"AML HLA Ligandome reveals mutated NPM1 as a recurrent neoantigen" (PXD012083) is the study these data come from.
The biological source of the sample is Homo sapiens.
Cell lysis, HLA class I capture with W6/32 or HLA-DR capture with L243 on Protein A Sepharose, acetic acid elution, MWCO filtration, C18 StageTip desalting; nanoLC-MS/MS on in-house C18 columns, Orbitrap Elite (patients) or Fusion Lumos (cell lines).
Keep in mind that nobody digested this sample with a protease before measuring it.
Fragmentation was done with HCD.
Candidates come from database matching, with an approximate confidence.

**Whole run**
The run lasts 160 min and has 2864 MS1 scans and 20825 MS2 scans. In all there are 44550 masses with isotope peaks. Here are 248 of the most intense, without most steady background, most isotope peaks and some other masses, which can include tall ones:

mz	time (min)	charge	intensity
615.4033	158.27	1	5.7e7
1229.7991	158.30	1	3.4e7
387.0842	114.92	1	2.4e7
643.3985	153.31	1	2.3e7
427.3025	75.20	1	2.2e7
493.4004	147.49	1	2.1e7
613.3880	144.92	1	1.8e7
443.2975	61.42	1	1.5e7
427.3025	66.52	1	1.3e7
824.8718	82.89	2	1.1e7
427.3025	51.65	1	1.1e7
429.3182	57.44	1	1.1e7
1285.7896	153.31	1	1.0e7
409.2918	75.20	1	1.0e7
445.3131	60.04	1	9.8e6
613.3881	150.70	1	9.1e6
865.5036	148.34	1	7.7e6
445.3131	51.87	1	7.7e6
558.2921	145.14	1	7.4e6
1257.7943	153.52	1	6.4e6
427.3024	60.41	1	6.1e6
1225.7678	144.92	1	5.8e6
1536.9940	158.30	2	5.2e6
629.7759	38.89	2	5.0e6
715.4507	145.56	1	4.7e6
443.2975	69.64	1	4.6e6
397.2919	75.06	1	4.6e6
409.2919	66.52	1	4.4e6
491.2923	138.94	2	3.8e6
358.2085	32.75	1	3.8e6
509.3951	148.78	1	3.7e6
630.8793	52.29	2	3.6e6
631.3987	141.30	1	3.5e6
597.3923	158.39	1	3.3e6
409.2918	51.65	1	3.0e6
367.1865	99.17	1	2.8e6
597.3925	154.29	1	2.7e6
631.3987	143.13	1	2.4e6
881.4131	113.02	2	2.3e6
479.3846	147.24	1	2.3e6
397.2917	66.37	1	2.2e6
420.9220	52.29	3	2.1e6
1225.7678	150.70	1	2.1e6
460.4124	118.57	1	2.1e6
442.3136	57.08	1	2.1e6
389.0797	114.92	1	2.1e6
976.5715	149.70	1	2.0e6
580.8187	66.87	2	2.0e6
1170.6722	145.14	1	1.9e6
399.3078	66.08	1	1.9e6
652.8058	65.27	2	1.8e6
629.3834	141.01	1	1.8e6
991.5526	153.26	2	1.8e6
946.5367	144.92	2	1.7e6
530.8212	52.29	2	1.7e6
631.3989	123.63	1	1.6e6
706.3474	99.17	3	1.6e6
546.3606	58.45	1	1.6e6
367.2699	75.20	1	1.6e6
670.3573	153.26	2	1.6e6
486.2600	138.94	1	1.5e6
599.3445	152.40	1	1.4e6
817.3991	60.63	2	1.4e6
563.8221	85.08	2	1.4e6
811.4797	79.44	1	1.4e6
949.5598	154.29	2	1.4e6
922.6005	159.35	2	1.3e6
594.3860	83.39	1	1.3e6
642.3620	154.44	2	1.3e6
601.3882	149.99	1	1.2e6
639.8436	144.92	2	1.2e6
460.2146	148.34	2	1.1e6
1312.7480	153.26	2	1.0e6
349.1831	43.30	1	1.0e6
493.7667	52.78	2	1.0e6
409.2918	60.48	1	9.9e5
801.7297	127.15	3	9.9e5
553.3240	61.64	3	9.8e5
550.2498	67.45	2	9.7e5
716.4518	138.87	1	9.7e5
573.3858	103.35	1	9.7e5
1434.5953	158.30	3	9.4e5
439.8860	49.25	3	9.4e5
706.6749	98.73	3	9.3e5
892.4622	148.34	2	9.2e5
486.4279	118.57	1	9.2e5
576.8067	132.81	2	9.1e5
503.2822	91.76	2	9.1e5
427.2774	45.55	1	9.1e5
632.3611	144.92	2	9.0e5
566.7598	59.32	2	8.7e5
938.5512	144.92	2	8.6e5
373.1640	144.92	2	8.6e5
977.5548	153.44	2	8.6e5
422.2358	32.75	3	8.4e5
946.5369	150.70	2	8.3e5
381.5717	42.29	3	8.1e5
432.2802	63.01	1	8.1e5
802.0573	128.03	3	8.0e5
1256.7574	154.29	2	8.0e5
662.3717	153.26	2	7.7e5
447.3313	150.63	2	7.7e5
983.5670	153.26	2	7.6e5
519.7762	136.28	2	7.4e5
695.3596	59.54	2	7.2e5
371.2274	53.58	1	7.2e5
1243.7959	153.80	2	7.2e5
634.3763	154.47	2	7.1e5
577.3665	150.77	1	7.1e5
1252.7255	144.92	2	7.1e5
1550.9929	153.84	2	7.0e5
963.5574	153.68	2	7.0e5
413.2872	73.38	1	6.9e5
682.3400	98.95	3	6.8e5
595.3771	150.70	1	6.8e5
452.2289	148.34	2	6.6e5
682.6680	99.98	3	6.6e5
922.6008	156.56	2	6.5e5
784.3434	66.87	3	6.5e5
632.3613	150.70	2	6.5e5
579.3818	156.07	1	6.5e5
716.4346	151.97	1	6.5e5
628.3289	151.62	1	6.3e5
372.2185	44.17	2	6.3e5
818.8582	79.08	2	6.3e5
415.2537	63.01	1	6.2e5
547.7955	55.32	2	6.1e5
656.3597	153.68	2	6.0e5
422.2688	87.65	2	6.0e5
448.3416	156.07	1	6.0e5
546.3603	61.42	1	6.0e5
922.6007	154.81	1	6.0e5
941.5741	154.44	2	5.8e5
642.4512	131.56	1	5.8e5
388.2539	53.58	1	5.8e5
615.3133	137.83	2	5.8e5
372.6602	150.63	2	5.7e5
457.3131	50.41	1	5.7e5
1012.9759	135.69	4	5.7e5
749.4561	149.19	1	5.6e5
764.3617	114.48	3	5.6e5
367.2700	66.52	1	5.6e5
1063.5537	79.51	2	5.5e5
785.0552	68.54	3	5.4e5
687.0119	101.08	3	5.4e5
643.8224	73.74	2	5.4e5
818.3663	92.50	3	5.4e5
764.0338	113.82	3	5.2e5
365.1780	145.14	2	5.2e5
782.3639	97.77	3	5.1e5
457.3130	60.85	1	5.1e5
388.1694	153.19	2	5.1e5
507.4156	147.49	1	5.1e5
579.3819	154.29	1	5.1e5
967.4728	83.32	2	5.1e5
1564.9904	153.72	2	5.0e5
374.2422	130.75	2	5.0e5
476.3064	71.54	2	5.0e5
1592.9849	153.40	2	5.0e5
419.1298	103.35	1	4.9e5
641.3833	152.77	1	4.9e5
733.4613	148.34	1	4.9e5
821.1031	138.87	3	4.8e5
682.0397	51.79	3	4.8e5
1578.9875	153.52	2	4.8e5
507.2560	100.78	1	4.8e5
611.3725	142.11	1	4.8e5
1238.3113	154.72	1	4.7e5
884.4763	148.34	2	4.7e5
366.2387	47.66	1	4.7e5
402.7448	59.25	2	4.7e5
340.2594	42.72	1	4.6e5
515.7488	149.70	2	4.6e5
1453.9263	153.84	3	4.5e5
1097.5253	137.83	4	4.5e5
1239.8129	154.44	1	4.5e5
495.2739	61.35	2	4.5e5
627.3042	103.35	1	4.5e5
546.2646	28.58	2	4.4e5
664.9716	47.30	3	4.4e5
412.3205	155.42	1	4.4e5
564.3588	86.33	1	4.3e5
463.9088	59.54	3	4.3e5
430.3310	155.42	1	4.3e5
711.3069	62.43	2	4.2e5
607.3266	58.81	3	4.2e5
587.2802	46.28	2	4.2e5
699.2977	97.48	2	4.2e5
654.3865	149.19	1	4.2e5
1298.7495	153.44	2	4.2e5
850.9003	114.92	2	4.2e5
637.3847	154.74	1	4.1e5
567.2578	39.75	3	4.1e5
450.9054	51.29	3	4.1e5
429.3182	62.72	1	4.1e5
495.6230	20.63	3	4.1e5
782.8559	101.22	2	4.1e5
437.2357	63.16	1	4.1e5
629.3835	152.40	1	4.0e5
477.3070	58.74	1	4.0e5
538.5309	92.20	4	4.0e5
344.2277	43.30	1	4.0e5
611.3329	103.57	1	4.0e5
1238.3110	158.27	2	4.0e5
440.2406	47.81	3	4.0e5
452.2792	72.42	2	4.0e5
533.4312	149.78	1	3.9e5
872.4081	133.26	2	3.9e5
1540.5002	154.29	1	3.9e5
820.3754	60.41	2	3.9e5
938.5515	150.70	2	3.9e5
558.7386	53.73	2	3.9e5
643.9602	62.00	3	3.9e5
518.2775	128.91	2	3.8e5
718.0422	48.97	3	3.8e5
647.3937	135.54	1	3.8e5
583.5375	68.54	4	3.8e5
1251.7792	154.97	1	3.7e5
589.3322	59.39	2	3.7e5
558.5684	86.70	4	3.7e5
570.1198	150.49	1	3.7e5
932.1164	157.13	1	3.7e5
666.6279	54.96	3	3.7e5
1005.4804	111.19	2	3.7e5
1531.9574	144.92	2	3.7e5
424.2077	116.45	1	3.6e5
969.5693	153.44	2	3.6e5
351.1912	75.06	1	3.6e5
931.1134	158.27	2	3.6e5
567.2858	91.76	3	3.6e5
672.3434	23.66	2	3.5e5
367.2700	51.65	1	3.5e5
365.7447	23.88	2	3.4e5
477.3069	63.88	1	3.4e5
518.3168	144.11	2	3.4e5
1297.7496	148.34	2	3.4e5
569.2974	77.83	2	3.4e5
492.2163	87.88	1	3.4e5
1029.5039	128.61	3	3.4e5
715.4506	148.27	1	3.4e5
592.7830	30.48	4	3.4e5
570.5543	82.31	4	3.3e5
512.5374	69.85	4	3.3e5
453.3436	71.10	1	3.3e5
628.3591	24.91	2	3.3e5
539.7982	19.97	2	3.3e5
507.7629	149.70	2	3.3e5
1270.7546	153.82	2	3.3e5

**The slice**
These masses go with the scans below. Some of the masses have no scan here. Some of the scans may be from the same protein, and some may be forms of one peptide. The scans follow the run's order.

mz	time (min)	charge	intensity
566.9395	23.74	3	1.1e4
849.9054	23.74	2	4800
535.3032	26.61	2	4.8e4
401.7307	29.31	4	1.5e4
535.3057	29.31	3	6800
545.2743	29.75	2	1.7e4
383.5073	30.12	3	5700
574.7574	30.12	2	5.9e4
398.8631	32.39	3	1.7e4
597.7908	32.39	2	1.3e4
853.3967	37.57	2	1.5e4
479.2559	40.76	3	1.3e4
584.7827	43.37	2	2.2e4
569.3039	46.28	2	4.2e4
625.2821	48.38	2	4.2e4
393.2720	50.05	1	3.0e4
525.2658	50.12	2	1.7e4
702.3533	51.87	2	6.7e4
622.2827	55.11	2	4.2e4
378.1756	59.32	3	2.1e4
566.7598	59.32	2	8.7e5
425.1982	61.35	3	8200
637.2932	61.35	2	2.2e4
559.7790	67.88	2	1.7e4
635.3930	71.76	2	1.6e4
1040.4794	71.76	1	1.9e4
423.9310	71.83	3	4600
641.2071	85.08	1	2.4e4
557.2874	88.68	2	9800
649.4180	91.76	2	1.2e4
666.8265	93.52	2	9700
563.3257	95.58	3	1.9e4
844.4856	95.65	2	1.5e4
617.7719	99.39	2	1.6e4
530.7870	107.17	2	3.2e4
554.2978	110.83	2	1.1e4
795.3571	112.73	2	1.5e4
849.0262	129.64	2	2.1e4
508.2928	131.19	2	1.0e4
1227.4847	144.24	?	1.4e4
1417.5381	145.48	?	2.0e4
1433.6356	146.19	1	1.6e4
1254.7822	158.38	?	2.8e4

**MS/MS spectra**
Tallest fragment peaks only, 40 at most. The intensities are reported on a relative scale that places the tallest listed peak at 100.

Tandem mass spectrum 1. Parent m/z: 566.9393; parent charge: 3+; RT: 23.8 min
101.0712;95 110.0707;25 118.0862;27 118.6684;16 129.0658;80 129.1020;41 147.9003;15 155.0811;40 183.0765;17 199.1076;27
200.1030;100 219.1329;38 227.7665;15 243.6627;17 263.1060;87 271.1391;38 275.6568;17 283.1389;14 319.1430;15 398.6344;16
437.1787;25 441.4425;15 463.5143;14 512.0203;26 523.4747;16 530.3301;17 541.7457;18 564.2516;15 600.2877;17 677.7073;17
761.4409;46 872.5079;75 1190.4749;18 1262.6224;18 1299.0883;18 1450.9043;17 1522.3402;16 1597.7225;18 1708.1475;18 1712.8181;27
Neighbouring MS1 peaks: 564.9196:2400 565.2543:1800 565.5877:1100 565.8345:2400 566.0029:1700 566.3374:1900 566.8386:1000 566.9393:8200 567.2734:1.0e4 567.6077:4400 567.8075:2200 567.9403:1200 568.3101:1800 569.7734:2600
Likeliest peptide: GAAQATPSHDAKGGGSSTV (prob. 90%)
Interpreted peaks: 118.0862 y1 | 219.1329 y2 | 600.2877 y13^2 | 129.0658 b2 | 200.1030 b3 | 101.0712 a2 | 271.1391 int. AAQ | 437.1787 int. PSHD | 110.0707 imm H

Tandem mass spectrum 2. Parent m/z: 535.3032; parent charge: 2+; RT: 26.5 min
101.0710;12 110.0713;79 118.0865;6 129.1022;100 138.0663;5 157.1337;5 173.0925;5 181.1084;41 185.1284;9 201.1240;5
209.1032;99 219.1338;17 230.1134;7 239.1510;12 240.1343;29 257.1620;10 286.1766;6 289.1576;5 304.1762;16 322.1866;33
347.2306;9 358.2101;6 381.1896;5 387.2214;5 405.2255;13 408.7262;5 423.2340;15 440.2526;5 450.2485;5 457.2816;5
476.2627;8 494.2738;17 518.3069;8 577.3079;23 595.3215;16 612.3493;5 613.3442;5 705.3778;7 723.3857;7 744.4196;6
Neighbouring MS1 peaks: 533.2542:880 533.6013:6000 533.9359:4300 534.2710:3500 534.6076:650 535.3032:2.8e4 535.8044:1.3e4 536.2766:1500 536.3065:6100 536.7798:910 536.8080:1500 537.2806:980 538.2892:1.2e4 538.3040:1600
Likeliest peptide: HAITATQKTV (prob. 99%)
Interpreted peaks: 118.0865 y1 | 219.1338 y2 | 347.2306 y3 | 209.1032 b2 | 322.1866 b3 | 423.2340 b4 | 494.2738 b5 | 595.3215 b6 | 723.3857 b7 | 201.1240 y2-H2O | 457.2816 y4-H2O | 304.1762 b3-H2O | 405.2255 b4-H2O | 476.2627 b5-H2O | 577.3079 b6-H2O | 289.1576 b6-H2O^2 | 705.3778 b7-H2O | 181.1084 a2 | 157.1337 int. AI-CO | 173.0925 int. TA | 185.1284 int. AI | 230.1134 int. TQ | 257.1620 int. QK | 286.1766 int. AIT | 358.2101 int. TQK | 387.2214 int. ITAT | 101.0710 imm Q | 110.0713 imm H

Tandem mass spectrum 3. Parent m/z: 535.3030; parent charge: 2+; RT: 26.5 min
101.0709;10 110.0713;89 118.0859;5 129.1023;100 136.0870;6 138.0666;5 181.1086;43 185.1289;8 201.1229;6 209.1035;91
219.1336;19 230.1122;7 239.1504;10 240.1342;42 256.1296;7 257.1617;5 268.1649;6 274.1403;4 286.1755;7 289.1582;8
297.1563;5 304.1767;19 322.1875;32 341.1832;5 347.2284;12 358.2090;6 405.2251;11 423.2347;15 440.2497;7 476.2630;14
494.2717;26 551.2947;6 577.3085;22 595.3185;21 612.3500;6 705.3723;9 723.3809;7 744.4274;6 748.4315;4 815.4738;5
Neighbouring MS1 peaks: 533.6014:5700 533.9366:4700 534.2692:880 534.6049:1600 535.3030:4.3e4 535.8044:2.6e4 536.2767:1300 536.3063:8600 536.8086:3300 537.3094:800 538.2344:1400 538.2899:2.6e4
Same precursor as scan 2 and at about the same time. Recurring here: that scan's b3, b4, b5, b6, b7, y1, y2 and y3.
Likeliest peptide: HAITATQKTV (prob. 99%)
Interpreted peaks: 118.0859 y1 | 219.1336 y2 | 347.2284 y3 | 209.1035 b2 | 322.1875 b3 | 423.2347 b4 | 494.2717 b5 | 595.3185 b6 | 723.3809 b7 | 201.1229 y2-H2O | 304.1767 b3-H2O | 405.2251 b4-H2O | 476.2630 b5-H2O | 577.3085 b6-H2O | 289.1582 b6-H2O^2 | 705.3723 b7-H2O | 181.1086 a2 | 185.1289 int. AI | 230.1122 int. TQ | 256.1296 int. TAT-H2O | 257.1617 int. QK | 268.1649 int. AIT-H2O | 274.1403 int. TAT | 286.1755 int. AIT | 358.2090 int. TQK | 101.0709 imm Q | 110.0713 imm H

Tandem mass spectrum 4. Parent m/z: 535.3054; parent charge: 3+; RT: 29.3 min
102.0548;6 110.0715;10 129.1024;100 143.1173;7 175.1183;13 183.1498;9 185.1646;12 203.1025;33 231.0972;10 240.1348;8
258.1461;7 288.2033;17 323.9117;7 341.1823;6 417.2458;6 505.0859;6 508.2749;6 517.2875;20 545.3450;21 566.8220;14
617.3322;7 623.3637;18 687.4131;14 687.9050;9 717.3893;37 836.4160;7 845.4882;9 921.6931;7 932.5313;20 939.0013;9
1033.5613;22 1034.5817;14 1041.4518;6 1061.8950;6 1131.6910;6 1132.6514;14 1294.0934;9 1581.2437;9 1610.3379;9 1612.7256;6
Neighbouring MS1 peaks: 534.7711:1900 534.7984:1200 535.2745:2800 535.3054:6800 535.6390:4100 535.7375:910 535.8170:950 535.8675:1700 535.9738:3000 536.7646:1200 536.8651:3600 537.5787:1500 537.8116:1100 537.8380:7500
Likeliest peptide: TEKLVTSKGDKELR (prob. 99%)
Interpreted peaks: 175.1183 y1 | 288.2033 y2 | 417.2458 y3 | 545.3450 y4 | 717.3893 y6 | 845.4882 y7 | 932.5313 y8 | 1033.5613 y9 | 517.2875 y9^2 | 1132.6514 y10 | 566.8220 y10^2 | 623.3637 y11^2 | 687.4131 y12^2 | 231.0972 b2 | 508.2749 y9-H2O^2 | 341.1823 b3-H2O | 203.1025 a2 | 240.1348 int. EK-H2O | 258.1461 int. EK | 102.0548 imm E

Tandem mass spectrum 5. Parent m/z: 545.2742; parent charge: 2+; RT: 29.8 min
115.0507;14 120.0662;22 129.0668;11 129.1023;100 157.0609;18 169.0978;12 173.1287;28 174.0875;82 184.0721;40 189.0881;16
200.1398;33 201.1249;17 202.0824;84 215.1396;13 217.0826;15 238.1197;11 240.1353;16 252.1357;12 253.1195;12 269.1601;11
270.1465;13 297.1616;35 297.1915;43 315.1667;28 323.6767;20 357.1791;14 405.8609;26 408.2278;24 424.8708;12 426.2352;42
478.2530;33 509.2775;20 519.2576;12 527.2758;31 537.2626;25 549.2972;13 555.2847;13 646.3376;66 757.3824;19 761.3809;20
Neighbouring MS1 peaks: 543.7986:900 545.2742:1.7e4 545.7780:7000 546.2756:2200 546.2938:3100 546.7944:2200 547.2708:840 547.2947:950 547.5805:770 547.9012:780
Likeliest peptide: NSIEPAKETT (prob. 99%)
Interpreted peaks: 120.0662 y1 | 478.2530 y4 | 549.2972 y5 | 646.3376 y6 | 323.6767 y6^2 | 202.0824 b2 | 315.1667 b3 | 757.3824 y7-H2O | 184.0721 b2-H2O | 297.1616 b3-H2O | 174.0875 a2 | 169.0978 int. PA | 173.1287 int. SI-CO | 200.1398 int. AK | 201.1249 int. SI | 297.1915 int. PAK | 426.2352 int. EPAK

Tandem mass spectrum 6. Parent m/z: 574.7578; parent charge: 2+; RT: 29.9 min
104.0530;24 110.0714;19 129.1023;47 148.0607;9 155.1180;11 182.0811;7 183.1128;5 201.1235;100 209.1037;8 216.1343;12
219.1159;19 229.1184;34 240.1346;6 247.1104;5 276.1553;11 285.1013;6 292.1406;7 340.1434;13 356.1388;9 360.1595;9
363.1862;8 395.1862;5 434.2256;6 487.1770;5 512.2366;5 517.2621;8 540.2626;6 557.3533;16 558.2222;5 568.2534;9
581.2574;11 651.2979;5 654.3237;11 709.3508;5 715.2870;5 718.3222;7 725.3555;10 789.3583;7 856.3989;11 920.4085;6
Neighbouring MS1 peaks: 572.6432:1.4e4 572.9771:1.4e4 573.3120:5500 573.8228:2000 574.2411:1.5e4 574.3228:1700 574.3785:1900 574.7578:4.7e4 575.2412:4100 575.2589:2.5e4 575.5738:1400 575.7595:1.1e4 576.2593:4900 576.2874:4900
Likeliest peptide: DLMAHM[+15.9949]ASKE (prob. 99%)
Interpreted peaks: 148.0607 y1 | 276.1553 y2 | 363.1862 y3 | 434.2256 y4 | 581.2574 y5 | 718.3222 y6 | 789.3583 y7 | 395.1862 y7^2 | 920.4085 y8 | 229.1184 b2 | 360.1595 b3 | 568.2534 b5 | 715.2870 b6 | 517.2621 y5-CH4SO | 654.3237 y6-CH4SO | 725.3555 y7-CH4SO | 856.3989 y8-CH4SO | 651.2979 b6-CH4SO | 201.1235 a2 | 540.2626 a5 | 209.1037 int. AH | 216.1343 int. SK | 285.1013 int. HM[+15.9949] | 340.1434 int. MAH | 356.1388 int. AHM[+15.9949] | 487.1770 int. MAHM[+15.9949] | 104.0530 imm M | 110.0714 imm H

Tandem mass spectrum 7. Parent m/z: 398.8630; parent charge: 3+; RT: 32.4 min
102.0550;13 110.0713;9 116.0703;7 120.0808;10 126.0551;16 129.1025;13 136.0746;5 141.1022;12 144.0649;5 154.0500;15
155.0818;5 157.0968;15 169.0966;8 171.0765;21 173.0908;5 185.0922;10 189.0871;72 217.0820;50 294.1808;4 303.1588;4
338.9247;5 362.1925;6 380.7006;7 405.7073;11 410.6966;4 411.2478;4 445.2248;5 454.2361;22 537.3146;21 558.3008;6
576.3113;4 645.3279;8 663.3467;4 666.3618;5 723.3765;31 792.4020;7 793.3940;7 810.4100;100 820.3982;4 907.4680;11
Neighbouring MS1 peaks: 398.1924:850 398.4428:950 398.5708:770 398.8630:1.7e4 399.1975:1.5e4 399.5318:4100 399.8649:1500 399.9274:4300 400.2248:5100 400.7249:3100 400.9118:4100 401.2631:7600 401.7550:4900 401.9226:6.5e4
Likeliest peptide: SEAPSGESRKF (prob. 99%)
Interpreted peaks: 294.1808 y2 | 537.3146 y4 | 666.3618 y5 | 723.3765 y6 | 362.1925 y6^2 | 810.4100 y7 | 405.7073 y7^2 | 907.4680 y8 | 454.2361 y8^2 | 303.1588 y8^3 | 217.0820 b2 | 792.4020 y7-H2O | 445.2248 y8-H2O^2 | 189.0871 a2 | 141.1022 int. AP-CO | 157.0968 int. PS-CO | 169.0966 int. AP | 185.0922 int. PS | 102.0550 imm E | 120.0808 imm F

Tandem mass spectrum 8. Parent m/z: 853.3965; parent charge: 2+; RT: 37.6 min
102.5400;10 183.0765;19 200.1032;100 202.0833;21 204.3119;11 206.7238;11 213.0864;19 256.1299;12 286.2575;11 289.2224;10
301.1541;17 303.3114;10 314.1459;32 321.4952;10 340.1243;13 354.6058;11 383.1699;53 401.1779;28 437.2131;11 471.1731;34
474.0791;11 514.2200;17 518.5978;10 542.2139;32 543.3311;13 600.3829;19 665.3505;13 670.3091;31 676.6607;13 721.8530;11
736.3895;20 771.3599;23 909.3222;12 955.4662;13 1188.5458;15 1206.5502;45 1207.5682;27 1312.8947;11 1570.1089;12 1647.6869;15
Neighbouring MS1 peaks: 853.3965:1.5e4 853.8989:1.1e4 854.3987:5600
Likeliest peptide: AQNSVPDEEAKTTTTN (prob. 90%)
Interpreted peaks: 665.3505 y6 | 736.3895 y7 | 1206.5502 y11 | 200.1032 b2 | 314.1459 b3 | 401.1779 b4 | 1188.5458 y11-H2O | 183.0765 b2-NH3 | 383.1699 b4-H2O | 202.0833 int. NS | 213.0864 int. PD | 471.1731 int. PDEE | 542.2139 int. PDEEA | 670.3091 int. PDEEAK

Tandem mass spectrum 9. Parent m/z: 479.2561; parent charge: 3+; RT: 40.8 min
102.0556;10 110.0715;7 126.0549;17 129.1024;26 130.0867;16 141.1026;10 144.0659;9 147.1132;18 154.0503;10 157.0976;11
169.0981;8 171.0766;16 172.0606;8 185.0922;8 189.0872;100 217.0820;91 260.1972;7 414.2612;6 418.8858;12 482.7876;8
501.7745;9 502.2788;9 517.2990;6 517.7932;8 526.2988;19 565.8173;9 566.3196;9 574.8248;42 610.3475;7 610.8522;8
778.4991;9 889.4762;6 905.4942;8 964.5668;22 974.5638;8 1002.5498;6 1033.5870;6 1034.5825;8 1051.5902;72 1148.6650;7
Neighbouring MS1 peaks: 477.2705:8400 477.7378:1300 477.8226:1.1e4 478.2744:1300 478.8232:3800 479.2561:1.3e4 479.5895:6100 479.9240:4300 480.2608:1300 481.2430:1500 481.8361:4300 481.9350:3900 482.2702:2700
Against scan 7, this peptide measures about 241.18 Da heavier. The peaks in common include that scan's b2. Shifted by that mass, divided by the ion's charge: that scan's y4 to 778.4991 (y6 here), y6 to 964.5668 (y8 here), y6^2 to 482.7876 (y8^2 here), y7 to 1051.5902 (y9 here), y7^2 to 526.2988 (y9^2 here).
Likeliest peptide: SEAPSGESRKFLK (prob. 99%)
Interpreted peaks: 147.1132 y1 | 260.1972 y2 | 778.4991 y6 | 964.5668 y8 | 482.7876 y8^2 | 1051.5902 y9 | 526.2988 y9^2 | 574.8248 y10^2 | 610.3475 y11^2 | 217.0820 b2 | 129.1024 y1-H2O | 130.0867 y1-NH3 | 1033.5870 y9-H2O | 1034.5825 y9-NH3 | 517.2990 y9-H2O^2 | 517.7932 y9-NH3^2 | 565.8173 y10-H2O^2 | 566.3196 y10-NH3^2 | 189.0872 a2 | 141.1026 int. AP-CO | 157.0976 int. PS-CO | 169.0981 int. AP | 185.0922 int. PS | 102.0556 imm E | 610.8522 y11^2+i

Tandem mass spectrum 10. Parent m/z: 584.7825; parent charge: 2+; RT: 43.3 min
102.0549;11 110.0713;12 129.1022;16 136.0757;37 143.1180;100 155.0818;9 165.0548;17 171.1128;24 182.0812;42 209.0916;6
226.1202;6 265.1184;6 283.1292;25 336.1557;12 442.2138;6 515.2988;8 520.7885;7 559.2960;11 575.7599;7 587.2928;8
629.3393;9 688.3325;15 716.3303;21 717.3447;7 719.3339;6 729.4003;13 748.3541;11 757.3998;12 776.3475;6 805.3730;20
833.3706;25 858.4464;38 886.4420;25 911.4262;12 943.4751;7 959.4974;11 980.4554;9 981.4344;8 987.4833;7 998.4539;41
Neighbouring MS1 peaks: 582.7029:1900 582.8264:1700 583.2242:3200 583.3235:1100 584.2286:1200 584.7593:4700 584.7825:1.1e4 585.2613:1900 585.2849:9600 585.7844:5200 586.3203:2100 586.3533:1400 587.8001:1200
Likeliest peptide: GLSTRNQETY (prob. 99%)
Interpreted peaks: 182.0812 y1 | 283.1292 y2 | 911.4262 y7 | 998.4539 y8 | 171.1128 b2 | 515.2988 b5 | 629.3393 b6 | 757.3998 b7 | 886.4420 b8 | 987.4833 b9 | 265.1184 y2-H2O | 980.4554 y8-H2O | 981.4344 y8-NH3 | 143.1180 a2 | 729.4003 a7 | 858.4464 a8 | 959.4974 a9 | 102.0549 imm E | 136.0757 imm Y

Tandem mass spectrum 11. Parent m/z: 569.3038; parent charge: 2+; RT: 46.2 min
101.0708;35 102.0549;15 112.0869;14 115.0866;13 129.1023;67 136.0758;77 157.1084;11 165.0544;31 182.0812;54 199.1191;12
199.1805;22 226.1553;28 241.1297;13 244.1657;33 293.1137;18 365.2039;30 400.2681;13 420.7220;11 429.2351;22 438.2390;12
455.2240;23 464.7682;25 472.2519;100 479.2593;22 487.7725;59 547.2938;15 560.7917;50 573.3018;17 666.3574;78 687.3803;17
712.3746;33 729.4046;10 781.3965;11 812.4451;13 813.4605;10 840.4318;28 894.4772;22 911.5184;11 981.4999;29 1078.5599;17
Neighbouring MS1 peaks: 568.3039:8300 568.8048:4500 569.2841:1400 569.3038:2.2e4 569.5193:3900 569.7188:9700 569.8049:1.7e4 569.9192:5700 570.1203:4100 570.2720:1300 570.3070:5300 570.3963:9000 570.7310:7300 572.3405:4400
Likeliest peptide: RSLDTRQVY (prob. 99%)
Interpreted peaks: 182.0812 y1 | 666.3574 y5 | 781.3965 y6 | 894.4772 y7 | 981.4999 y8 | 472.2519 b4 | 573.3018 b5 | 729.4046 b6 | 365.2039 b6^2 | 429.2351 b7^2 | 455.2240 b4-NH3 | 712.3746 b6-NH3 | 840.4318 b7-NH3 | 420.7220 b7-NH3^2 | 560.7917 precursor-NH3^2 | 101.0708 imm Q | 112.0869 imm R-NH3 | 136.0758 imm Y

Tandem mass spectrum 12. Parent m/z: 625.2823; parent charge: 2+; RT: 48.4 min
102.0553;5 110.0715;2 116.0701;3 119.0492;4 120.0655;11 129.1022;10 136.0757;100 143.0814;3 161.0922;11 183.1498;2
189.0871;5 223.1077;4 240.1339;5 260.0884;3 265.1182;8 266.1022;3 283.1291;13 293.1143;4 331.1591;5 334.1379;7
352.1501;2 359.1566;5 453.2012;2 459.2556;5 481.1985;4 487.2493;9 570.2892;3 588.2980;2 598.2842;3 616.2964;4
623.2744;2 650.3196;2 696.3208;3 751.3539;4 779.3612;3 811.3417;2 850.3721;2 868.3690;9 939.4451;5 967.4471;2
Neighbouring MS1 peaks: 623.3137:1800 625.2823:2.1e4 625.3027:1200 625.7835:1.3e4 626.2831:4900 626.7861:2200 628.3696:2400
Likeliest peptide: TSYEKSDGVYT (prob. 99%)
Interpreted peaks: 120.0655 y1 | 283.1291 y2 | 189.0871 b2 | 352.1501 b3 | 481.1985 b4 | 696.3208 b6 | 811.3417 b7 | 868.3690 b8 | 102.0553 y1-H2O | 265.1182 y2-H2O | 334.1379 b3-H2O | 161.0922 a2 | 453.2012 a4 | 260.0884 int. SDG | 293.1143 int. YE | 331.1591 int. KSD | 359.1566 int. SDGV | 136.0757 imm Y

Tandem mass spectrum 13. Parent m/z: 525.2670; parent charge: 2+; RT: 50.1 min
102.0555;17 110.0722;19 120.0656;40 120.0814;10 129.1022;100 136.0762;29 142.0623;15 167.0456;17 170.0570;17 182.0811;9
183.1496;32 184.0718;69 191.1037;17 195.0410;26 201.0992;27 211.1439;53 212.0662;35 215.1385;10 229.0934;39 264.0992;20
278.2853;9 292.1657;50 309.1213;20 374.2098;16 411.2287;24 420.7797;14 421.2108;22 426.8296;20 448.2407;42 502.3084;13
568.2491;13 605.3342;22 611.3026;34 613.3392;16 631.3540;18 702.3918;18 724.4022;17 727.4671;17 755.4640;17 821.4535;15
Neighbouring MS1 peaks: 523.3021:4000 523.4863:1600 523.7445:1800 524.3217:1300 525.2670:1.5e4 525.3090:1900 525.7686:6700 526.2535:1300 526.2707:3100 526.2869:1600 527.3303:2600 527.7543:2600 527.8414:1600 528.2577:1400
Likeliest peptide: NNPLYKEAT (prob. 99%)
Interpreted peaks: 120.0656 y1 | 191.1037 y2 | 448.2407 y4 | 611.3026 y5 | 821.4535 y7 | 411.2287 y7^2 | 229.0934 b2 | 102.0555 y1-H2O | 212.0662 b2-NH3 | 309.1213 b3-NH3 | 421.2108 b7-H2O^2 | 201.0992 a2 | 374.2098 int. PLY | 136.0762 imm Y

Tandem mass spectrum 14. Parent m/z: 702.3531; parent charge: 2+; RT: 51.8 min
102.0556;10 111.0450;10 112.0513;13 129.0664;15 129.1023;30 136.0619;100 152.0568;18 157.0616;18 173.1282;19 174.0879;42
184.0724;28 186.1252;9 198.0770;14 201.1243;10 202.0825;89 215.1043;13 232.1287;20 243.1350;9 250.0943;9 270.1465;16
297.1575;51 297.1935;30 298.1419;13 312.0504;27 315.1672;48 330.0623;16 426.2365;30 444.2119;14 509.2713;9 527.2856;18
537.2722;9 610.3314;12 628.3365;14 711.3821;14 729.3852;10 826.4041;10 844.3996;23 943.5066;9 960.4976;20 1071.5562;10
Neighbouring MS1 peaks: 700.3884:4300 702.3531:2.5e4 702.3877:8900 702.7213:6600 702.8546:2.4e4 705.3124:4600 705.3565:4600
Against scan 5, this peptide measures about 314.16 Da heavier. Shared peaks include that scan's b2 and b3. Shifted by that mass: that scan's y6 to 960.4976 (y9 here).
Likeliest peptide: NSIEPAKETTTNV (prob. 90%)
Interpreted peaks: 232.1287 y2 | 960.4976 y9 | 202.0825 b2 | 315.1672 b3 | 444.2119 b4 | 215.1043 y2-NH3 | 184.0724 b2-H2O | 297.1575 b3-H2O | 298.1419 b3-NH3 | 174.0879 a2 | 297.1935 int. PAK | 426.2365 int. EPAK | 527.2856 int. PAKET | 102.0556 imm E

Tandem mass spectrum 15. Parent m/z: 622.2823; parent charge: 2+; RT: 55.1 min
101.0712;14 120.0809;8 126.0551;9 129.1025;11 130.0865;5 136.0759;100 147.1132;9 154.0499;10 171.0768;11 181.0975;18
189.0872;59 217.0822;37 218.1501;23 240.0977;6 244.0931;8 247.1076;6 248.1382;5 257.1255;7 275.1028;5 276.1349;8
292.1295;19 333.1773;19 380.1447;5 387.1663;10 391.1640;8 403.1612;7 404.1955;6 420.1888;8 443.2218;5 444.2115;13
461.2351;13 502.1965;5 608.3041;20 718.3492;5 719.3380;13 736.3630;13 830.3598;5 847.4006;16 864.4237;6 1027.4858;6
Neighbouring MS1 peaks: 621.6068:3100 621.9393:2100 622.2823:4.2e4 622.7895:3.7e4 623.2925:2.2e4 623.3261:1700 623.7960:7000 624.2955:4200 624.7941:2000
Likeliest peptide: SEYQQFQDAK (prob. 99%)
Interpreted peaks: 147.1132 y1 | 218.1501 y2 | 333.1773 y3 | 461.2351 y4 | 608.3041 y5 | 736.3630 y6 | 864.4237 y7 | 1027.4858 y8 | 217.0822 b2 | 380.1447 b3 | 129.1025 y1-H2O | 130.0865 y1-NH3 | 443.2218 y4-H2O | 444.2115 y4-NH3 | 718.3492 y6-H2O | 719.3380 y6-NH3 | 847.4006 y7-NH3 | 189.0872 a2 | 244.0931 int. QD | 248.1382 int. QF-CO | 257.1255 int. QQ | 276.1349 int. QF | 292.1295 int. YQ | 391.1640 int. FQD | 404.1955 int. QQF | 420.1888 int. YQQ | 101.0712 imm Q | 120.0809 imm F | 136.0759 imm Y

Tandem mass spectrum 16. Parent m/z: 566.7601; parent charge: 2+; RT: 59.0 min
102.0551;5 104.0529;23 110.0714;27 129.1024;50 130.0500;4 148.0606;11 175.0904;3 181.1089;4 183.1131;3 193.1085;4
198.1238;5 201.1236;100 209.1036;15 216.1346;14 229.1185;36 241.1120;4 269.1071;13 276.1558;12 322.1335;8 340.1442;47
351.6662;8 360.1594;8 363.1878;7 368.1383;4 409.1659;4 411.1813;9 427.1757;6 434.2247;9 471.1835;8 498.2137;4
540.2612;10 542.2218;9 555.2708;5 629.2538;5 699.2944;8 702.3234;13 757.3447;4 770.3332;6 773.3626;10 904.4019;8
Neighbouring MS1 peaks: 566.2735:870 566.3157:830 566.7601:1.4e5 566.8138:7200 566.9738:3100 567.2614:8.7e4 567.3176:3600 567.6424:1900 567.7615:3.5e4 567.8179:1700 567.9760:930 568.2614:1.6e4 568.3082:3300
Against scan 6, the neutral mass is about 16.00 Da lighter. Recurring here: scan 6's b2, b3, y1, y2, y3 and y4. Moved by the same mass: scan 6's b6 to 699.2944, y6 to 702.3234, y7 to 773.3626, y8 to 904.4019.
Likeliest peptide: DLMAHMASKE (prob. 99%)
Interpreted peaks: 148.0606 y1 | 276.1558 y2 | 363.1878 y3 | 434.2247 y4 | 702.3234 y6 | 351.6662 y6^2 | 773.3626 y7 | 904.4019 y8 | 229.1185 b2 | 360.1594 b3 | 699.2944 b6 | 770.3332 b7 | 130.0500 y1-H2O | 201.1236 a2 | 181.1089 int. AH-CO | 198.1238 int. SK-H2O | 209.1036 int. AH | 216.1346 int. SK | 241.1120 int. HM-CO | 269.1071 int. HM | 340.1442 int. MAH | 411.1813 int. AHMA | 427.1757 int. HMAS | 471.1835 int. MAHM | 102.0551 imm E | 104.0529 imm M | 110.0714 imm H

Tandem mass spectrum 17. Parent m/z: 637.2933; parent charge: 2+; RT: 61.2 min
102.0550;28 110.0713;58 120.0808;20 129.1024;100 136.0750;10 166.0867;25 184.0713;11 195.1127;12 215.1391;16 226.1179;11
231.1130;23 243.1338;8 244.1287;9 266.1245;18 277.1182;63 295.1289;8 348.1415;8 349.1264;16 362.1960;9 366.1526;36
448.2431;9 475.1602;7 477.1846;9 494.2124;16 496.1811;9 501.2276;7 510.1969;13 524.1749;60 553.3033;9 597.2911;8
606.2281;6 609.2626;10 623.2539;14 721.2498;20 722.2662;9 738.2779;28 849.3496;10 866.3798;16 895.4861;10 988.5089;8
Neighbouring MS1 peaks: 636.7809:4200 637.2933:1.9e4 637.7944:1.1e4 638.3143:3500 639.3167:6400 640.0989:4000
Likeliest peptide: NNHQEDKIEF (prob. 99%)
Interpreted peaks: 166.0867 y1 | 295.1289 y2 | 366.1526 b3 | 494.2124 b4 | 623.2539 b5 | 738.2779 b6 | 866.3798 b7 | 277.1182 y2-H2O | 348.1415 b3-H2O | 349.1264 b3-NH3 | 477.1846 b4-NH3 | 606.2281 b5-NH3 | 721.2498 b6-NH3 | 849.3496 b7-NH3 | 215.1391 int. IE-CO | 243.1338 int. IE | 244.1287 int. DK | 266.1245 int. HQ | 501.2276 int. QEDK | 510.1969 int. HQED | 102.0550 imm E | 110.0713 imm H | 120.0808 imm F

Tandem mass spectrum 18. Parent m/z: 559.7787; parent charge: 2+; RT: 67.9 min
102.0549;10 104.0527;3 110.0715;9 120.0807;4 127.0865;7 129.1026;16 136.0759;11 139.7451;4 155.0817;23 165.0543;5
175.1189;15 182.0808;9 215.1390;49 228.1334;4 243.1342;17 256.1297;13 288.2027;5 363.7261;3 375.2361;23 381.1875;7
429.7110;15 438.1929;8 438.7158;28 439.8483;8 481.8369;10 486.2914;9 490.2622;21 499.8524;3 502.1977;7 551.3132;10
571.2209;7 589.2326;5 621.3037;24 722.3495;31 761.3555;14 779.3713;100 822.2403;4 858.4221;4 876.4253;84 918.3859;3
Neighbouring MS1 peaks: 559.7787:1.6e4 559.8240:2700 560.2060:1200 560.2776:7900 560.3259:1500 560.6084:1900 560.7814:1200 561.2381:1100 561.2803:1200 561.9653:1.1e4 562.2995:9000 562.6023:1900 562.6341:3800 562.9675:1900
Likeliest peptide: LEPGTMDSIR (prob. 99%)
Interpreted peaks: 175.1189 y1 | 288.2027 y2 | 375.2361 y3 | 490.2622 y4 | 621.3037 y5 | 722.3495 y6 | 779.3713 y7 | 876.4253 y8 | 438.7158 y8^2 | 243.1342 b2 | 761.3555 y7-H2O | 381.1875 y7-H2O^2 | 858.4221 y8-H2O | 429.7110 y8-H2O^2 | 215.1390 a2 | 127.0865 int. PG-CO | 155.0817 int. PG | 256.1297 int. PGT | 502.1977 int. PGTMD | 589.2326 int. PGTMDS | 102.0549 imm E | 104.0527 imm M

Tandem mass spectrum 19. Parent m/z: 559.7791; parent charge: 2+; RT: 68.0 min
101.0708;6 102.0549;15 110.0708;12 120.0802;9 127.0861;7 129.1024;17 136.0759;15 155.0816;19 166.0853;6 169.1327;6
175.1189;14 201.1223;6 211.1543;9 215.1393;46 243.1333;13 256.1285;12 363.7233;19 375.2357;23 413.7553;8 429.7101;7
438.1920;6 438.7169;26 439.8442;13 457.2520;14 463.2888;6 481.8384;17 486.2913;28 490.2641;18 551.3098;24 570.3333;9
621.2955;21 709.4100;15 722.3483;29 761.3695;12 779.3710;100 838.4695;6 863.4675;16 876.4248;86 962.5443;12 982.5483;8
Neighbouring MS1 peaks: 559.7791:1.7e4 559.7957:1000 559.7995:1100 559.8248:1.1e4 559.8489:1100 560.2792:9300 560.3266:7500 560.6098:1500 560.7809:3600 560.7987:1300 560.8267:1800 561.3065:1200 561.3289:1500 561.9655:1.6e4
The same precursor as scan 18 and at about the same time. The peaks in common include that scan's y1, y3, y4, y5, y6, y7, y8 and y8^2.
Likeliest peptide: LEPGTMDSIR (prob. 99%)
Interpreted peaks: 175.1189 y1 | 375.2357 y3 | 490.2641 y4 | 621.2955 y5 | 722.3483 y6 | 779.3710 y7 | 876.4248 y8 | 438.7169 y8^2 | 243.1333 b2 | 761.3695 y7-H2O | 429.7101 y8-H2O^2 | 215.1393 a2 | 127.0861 int. PG-CO | 155.0816 int. PG | 201.1223 int. SI | 256.1285 int. PGT | 102.0549 imm E
Probable second peptide in the scan: RVSNIRQVF (2+, m/z 559.82): 166.0853 y1 | 457.2520 b4 | 570.3333 b5 | 863.4675 y7 | 962.5443 y8

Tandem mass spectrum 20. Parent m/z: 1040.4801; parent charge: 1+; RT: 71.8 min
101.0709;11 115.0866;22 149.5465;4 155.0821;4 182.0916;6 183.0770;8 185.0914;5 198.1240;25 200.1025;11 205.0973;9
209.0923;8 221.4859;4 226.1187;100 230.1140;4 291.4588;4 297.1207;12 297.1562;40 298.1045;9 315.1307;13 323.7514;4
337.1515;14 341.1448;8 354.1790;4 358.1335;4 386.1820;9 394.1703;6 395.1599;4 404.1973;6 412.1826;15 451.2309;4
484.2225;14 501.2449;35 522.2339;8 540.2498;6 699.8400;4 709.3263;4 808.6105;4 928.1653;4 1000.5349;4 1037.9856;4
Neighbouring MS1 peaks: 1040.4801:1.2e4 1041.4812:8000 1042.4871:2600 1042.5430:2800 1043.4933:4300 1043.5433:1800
Likeliest peptide: QADPQPQAW (prob. 99%)
Interpreted peaks: 205.0973 y1 | 404.1973 y3 | 501.2449 y4 | 200.1025 b2 | 315.1307 b3 | 412.1826 b4 | 540.2498 b5 | 386.1820 y3-H2O | 484.2225 y4-NH3 | 709.3263 y6-NH3 | 394.1703 b4-H2O | 395.1599 b4-NH3 | 522.2339 b5-H2O | 101.0709 a1 | 297.1562 int. PQA | 341.1448 int. DPQ | 354.1790 int. QPQ | 451.2309 int. PQPQ

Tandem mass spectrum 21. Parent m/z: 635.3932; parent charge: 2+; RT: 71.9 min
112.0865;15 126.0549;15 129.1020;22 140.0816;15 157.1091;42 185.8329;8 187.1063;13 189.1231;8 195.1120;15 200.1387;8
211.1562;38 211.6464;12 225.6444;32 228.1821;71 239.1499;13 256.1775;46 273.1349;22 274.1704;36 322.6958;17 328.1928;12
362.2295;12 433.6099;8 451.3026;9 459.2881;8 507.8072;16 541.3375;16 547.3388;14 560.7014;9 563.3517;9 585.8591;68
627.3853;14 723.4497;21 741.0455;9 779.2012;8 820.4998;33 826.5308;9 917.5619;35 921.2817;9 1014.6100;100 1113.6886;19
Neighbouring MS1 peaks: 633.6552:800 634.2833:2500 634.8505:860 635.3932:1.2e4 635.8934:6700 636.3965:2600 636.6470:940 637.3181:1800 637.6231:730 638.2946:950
Likeliest peptide: RVPPPPPIARAV (prob. 99%)
Interpreted peaks: 189.1231 y2 | 723.4497 y7 | 362.2295 y7^2 | 820.4998 y8 | 917.5619 y9 | 459.2881 y9^2 | 1014.6100 y10 | 507.8072 y10^2 | 1113.6886 y11 | 256.1775 b2 | 547.3388 b5 | 322.6958 b6^2 | 541.3375 b10^2 | 328.1928 y3-NH3 | 239.1499 b2-NH3 | 228.1821 a2 | 195.1120 int. PP | 112.0865 imm R-NH3

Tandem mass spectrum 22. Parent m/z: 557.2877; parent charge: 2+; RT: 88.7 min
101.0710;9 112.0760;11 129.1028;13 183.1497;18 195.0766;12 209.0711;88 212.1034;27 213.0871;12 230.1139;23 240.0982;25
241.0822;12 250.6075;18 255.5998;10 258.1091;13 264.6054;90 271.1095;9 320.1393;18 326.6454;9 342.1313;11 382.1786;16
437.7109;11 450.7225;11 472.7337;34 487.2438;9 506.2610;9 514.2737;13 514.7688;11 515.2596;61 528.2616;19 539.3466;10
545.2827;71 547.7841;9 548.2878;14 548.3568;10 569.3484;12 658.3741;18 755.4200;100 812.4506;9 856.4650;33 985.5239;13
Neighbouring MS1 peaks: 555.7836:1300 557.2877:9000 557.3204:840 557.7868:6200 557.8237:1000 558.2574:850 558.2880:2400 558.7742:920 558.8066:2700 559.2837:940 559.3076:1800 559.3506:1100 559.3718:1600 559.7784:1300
Likeliest peptide: QETPLPRSW (prob. 99%)
Interpreted peaks: 545.2827 y4 | 658.3741 y5 | 755.4200 y6 | 856.4650 y7 | 985.5239 y8 | 258.1091 b2 | 528.2616 y4-NH3 | 240.0982 b2-H2O | 241.0822 b2-NH3 | 342.1313 b3-NH3 | 101.0710 a1 | 230.1139 a2 | 548.2878 precursor-H2O^2

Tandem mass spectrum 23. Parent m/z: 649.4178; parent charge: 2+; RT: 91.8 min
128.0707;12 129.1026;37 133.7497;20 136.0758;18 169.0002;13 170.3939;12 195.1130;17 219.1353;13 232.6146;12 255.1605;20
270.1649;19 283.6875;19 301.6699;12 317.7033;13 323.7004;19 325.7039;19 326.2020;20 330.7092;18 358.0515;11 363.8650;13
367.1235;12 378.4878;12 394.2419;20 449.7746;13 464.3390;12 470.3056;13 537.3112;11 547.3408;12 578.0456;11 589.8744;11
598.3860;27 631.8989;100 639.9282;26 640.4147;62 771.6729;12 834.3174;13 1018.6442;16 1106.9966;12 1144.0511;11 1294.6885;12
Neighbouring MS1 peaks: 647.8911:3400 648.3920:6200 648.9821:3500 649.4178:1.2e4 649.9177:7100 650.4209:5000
Likeliest peptide: none found

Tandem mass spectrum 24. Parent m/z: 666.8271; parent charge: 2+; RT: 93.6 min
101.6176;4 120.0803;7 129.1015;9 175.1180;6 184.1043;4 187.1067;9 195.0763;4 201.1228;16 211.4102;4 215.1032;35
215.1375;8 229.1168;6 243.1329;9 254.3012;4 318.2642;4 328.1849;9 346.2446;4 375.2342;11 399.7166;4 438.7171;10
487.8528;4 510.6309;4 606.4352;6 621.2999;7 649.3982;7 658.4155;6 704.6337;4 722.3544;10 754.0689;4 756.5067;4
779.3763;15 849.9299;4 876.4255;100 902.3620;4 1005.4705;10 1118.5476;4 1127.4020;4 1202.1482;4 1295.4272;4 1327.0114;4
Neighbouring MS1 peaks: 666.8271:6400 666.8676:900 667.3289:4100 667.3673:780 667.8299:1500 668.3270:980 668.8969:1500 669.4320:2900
Compared with scan 19, the neutral mass is about 214.10 Da heavier. Recurring here: that scan's y1, y3, y5, y6, y7, y8 and y8^2.
Likeliest peptide: VDLEPGTMDSIR (prob. 99%)
Interpreted peaks: 175.1180 y1 | 375.2342 y3 | 621.2999 y5 | 722.3544 y6 | 779.3763 y7 | 876.4255 y8 | 438.7171 y8^2 | 1005.4705 y9 | 1118.5476 y10 | 215.1032 b2 | 328.1849 b3 | 187.1067 a2 | 201.1228 int. SI | 215.1375 int. LE-CO | 229.1168 int. DL | 243.1329 int. LE

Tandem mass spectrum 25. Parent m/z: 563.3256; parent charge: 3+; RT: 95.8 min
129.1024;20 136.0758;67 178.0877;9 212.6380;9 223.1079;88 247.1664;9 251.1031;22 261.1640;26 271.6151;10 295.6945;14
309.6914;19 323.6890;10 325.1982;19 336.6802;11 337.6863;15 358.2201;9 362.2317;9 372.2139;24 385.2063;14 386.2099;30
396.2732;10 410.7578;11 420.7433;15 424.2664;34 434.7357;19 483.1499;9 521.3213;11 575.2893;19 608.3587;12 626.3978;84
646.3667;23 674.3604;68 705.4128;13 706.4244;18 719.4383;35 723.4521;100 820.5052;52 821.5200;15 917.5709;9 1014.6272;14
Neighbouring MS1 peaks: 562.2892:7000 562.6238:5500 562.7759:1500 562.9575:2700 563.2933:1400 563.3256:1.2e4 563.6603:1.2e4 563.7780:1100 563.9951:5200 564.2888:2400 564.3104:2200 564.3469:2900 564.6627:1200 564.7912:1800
Relative to scan 21, the neutral mass is about 418.18 Da heavier. The peaks in common include scan 21's y7, y7^2, y8, y9 and y10. Shifted by that mass: that scan's b2 to 674.3604 (b6 here).
Likeliest peptide: SYPARVPPPPPIARAV (prob. 90%)
Interpreted peaks: 626.3978 y6 | 723.4521 y7 | 362.2317 y7^2 | 820.5052 y8 | 410.7578 y8^2 | 917.5709 y9 | 1014.6272 y10 | 719.4383 y14^2 | 251.1031 b2 | 575.2893 b5 | 674.3604 b6 | 337.6863 b6^2 | 386.2099 b7^2 | 434.7357 b8^2 | 706.4244 y7-NH3 | 223.1079 a2 | 646.3667 a6 | 325.1982 int. PAR | 424.2664 int. PARV | 521.3213 int. PARVP | 136.0758 imm Y

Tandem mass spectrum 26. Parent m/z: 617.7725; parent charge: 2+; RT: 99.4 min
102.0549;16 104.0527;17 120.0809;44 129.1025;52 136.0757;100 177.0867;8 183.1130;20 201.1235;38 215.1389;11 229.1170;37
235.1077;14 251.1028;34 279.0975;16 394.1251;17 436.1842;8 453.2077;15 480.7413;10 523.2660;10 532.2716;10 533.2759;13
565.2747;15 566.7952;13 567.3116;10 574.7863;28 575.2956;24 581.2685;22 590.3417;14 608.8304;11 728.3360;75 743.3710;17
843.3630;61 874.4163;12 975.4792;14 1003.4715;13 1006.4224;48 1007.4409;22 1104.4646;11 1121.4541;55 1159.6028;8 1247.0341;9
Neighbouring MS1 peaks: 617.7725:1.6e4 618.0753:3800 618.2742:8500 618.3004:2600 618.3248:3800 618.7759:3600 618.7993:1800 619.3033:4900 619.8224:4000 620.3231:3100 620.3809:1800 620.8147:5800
Likeliest peptide: LDYDFQRDY (prob. 99%)
Interpreted peaks: 453.2077 y3 | 581.2685 y4 | 728.3360 y5 | 843.3630 y6 | 1006.4224 y7 | 1121.4541 y8 | 229.1170 b2 | 279.0975 y2-H2O | 436.1842 y3-NH3 | 201.1235 a2 | 394.1251 int. DYD | 120.0809 imm F | 136.0757 imm Y

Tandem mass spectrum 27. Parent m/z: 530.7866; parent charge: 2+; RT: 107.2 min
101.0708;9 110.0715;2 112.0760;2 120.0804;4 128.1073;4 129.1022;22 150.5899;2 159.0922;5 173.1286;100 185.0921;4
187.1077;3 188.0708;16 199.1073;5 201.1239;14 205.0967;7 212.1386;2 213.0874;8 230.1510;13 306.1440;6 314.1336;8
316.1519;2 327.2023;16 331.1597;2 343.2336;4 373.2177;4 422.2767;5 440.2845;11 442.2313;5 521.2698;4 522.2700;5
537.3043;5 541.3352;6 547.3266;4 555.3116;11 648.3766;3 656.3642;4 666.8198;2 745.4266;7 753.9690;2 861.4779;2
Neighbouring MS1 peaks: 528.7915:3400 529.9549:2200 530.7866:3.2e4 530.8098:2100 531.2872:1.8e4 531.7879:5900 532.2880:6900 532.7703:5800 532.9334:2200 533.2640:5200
Likeliest peptide: TVDPTKLTW (prob. 99%)
Interpreted peaks: 205.0967 y1 | 306.1440 y2 | 547.3266 y4 | 648.3766 y5 | 745.4266 y6 | 373.2177 y6^2 | 201.1239 b2 | 316.1519 b3 | 173.1286 a2 | 185.0921 int. DP-CO | 199.1073 int. PT | 212.1386 int. TK-H2O | 213.0874 int. DP | 230.1510 int. TK | 314.1336 int. DPT | 327.2023 int. PTK | 343.2336 int. TKL | 442.2313 int. DPTK | 541.3352 int. PTKLT | 159.0922 imm W

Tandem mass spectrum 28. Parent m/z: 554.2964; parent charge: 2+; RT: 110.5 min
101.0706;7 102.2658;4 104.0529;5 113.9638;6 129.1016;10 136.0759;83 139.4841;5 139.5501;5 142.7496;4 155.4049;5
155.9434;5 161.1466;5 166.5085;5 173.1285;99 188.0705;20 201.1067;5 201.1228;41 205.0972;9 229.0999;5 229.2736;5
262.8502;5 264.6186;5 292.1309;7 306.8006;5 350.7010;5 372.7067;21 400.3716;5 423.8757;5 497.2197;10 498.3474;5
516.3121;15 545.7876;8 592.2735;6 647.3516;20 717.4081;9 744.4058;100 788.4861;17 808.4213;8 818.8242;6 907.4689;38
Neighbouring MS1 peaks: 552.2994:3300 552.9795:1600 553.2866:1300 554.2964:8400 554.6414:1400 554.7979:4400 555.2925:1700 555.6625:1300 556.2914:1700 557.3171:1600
Likeliest peptide: TVYPMERLV (prob. 99%)
Interpreted peaks: 516.3121 y4 | 647.3516 y5 | 744.4058 y6 | 372.7067 y6^2 | 907.4689 y7 | 201.1228 b2 | 592.2735 b5 | 173.1285 a2 | 545.7876 precursor-NH3^2 | 201.1067 int. PM-CO | 229.0999 int. PM | 104.0529 imm M | 136.0759 imm Y

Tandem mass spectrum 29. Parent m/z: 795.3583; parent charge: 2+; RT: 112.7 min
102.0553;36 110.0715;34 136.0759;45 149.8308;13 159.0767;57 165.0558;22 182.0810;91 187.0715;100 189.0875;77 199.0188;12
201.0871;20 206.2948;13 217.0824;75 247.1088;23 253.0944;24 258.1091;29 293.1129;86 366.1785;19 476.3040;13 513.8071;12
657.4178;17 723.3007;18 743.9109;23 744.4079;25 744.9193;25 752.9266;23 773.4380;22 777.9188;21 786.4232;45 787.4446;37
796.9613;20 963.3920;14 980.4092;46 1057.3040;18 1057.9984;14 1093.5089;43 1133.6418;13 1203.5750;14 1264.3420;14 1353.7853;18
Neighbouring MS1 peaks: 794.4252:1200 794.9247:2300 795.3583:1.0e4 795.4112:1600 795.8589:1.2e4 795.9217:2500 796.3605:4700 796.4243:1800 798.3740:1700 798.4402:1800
Likeliest peptide: GEAENNIHDLVSEY (prob. 90%)
Interpreted peaks: 182.0810 y1 | 1203.5750 y10 | 187.0715 b2 | 258.1091 b3 | 980.4092 b9 | 1093.5089 b10 | 293.1129 y2-H2O | 963.3920 b9-NH3 | 159.0767 a2 | 189.0875 int. SE-CO | 201.0871 int. EA | 217.0824 int. SE | 253.0944 int. HD | 366.1785 int. IHD | 102.0553 imm E | 110.0715 imm H | 136.0759 imm Y

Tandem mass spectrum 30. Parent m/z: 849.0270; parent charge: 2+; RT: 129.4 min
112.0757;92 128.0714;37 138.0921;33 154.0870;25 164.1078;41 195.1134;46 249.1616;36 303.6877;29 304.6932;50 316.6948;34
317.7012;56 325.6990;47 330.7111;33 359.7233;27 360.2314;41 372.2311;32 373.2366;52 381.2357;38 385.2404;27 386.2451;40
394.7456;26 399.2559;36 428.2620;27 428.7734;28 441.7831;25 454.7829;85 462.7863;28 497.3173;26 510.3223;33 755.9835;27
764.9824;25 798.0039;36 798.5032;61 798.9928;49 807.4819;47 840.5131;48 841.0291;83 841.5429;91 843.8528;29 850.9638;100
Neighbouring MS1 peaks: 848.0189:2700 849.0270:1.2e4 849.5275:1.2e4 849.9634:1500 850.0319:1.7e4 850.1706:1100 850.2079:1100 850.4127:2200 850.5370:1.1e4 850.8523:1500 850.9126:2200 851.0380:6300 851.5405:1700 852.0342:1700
Likeliest peptide: no confident match

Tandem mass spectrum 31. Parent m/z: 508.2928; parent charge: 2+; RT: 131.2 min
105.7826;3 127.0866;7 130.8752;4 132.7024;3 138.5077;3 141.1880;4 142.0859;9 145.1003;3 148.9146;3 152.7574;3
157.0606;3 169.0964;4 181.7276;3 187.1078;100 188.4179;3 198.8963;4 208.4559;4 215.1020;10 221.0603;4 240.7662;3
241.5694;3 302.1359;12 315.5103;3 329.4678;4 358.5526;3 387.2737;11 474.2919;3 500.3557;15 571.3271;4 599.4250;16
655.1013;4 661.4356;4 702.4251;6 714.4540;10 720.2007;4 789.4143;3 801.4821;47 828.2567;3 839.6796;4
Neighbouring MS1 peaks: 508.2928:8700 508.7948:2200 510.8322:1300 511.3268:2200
Likeliest peptide: DVSDVIRLV (prob. 99%)
Interpreted peaks: 387.2737 y3 | 500.3557 y4 | 599.4250 y5 | 714.4540 y6 | 801.4821 y7 | 215.1020 b2 | 302.1359 b3 | 187.1078 a2

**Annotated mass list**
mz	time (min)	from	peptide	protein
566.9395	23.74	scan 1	GAAQATPSHDAKGGGSSTV	LIMD2
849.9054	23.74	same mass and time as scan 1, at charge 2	GAAQATPSHDAKGGGSSTV	LIMD2
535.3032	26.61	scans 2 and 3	HAITATQKTV	GAPDH
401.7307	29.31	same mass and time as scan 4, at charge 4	TEKLVTSKGDKELR	FGA
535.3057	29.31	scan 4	TEKLVTSKGDKELR	FGA
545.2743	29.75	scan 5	NSIEPAKETT	SLC2A14 (or a close relative)
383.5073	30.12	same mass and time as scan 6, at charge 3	DLMAHM[+15.9949]ASKE	GAPDH
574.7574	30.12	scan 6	DLMAHM[+15.9949]ASKE	GAPDH
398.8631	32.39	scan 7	SEAPSGESRKF	EIF3CL (or a close relative)
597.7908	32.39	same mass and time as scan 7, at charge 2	SEAPSGESRKF	EIF3CL (or a close relative)
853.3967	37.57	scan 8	AQNSVPDEEAKTTTTN	CALD1
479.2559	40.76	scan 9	SEAPSGESRKFLK	EIF3CL (or a close relative)
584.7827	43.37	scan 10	GLSTRNQETY	FCER1G
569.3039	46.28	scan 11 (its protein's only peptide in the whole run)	RSLDTRQVY	DPH6 (rests on one peptide)
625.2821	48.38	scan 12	TSYEKSDGVYT	FCER1G
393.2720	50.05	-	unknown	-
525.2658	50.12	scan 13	NNPLYKEAT	ITGB3
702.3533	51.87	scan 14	NSIEPAKETTTNV	SLC2A14 (or a close relative)
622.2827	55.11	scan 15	SEYQQFQDAK	TUBB1
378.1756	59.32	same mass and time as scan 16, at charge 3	DLMAHMASKE	GAPDH
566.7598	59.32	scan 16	DLMAHMASKE	GAPDH
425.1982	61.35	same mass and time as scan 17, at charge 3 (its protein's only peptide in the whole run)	NNHQEDKIEF	PTPRC (rests on one peptide)
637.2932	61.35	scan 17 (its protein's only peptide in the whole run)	NNHQEDKIEF	PTPRC (rests on one peptide)
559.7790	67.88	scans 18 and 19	LEPGTMDSIR	TUBB1
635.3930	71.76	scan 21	RVPPPPPIARAV	HNRNPC
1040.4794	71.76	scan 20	QADPQPQAW	KANK2
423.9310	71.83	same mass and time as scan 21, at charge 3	RVPPPPPIARAV	HNRNPC
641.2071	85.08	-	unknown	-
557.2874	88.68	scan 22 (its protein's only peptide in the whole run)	QETPLPRSW	RANBP10 (or a close relative) (rests on one peptide)
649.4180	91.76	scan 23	unknown	-
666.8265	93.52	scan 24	VDLEPGTMDSIR	TUBB1
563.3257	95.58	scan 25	SYPARVPPPPPIARAV	HNRNPC
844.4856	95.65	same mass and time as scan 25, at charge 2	SYPARVPPPPPIARAV	HNRNPC
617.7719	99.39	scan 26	LDYDFQRDY	HNRNPC
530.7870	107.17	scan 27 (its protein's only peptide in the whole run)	TVDPTKLTW	FAM177A1 (rests on one peptide)
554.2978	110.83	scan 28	TVYPMERLV	LIMD2
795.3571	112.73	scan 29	GEAENNIHDLVSEY	TUBB1
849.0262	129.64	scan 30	unknown	-
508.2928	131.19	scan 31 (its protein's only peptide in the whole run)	DVSDVIRLV	MCF2L (rests on one peptide)
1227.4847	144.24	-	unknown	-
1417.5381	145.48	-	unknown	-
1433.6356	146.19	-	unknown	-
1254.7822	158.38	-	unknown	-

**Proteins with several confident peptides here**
- Scans 1 and 28: 2 peptides of LIM domain-containing protein 2 (LIMD2, Q9BT23). These scans cover residues 6-24 and 46-54 of its 127 residues.
- Scans 2, 3, 6 and 16: 2 peptides of Glyceraldehyde-3-phosphate dehydrogenase (GAPDH, P04406). These scans cover residues 179-188 and 326-335 of its 335 residues.
- Scans 5 and 14: 2 peptides of Solute carrier family 2, facilitated glucose transporter member 14 (SLC2A14, Q8TDB8). These scans cover residues 508-520 of its 520 residues. Each could also come from a close relative.
- Scans 7 and 9: 2 peptides of Eukaryotic translation initiation factor 3 subunit C-like protein (EIF3CL, B5ME19). These scans cover residues 201-213 of its 914 residues. Each could also come from a close relative.
- Scans 10 and 12: 2 peptides of High affinity immunoglobulin epsilon receptor subunit gamma (FCER1G, P30273). These scans cover residues 56-76 of its 86 residues.
- Scans 15, 18, 19, 24 and 29: 4 peptides of Tubulin beta-1 chain (TUBB1, Q9H4B7). These scans cover residues 66-77 and 409-429 of its 451 residues.
- Scans 21, 25 and 26: 3 peptides of Heterogeneous nuclear ribonucleoproteins C1/C2 (HNRNPC, P07910). These scans cover residues 124-132 and 138-153 of its 306 residues.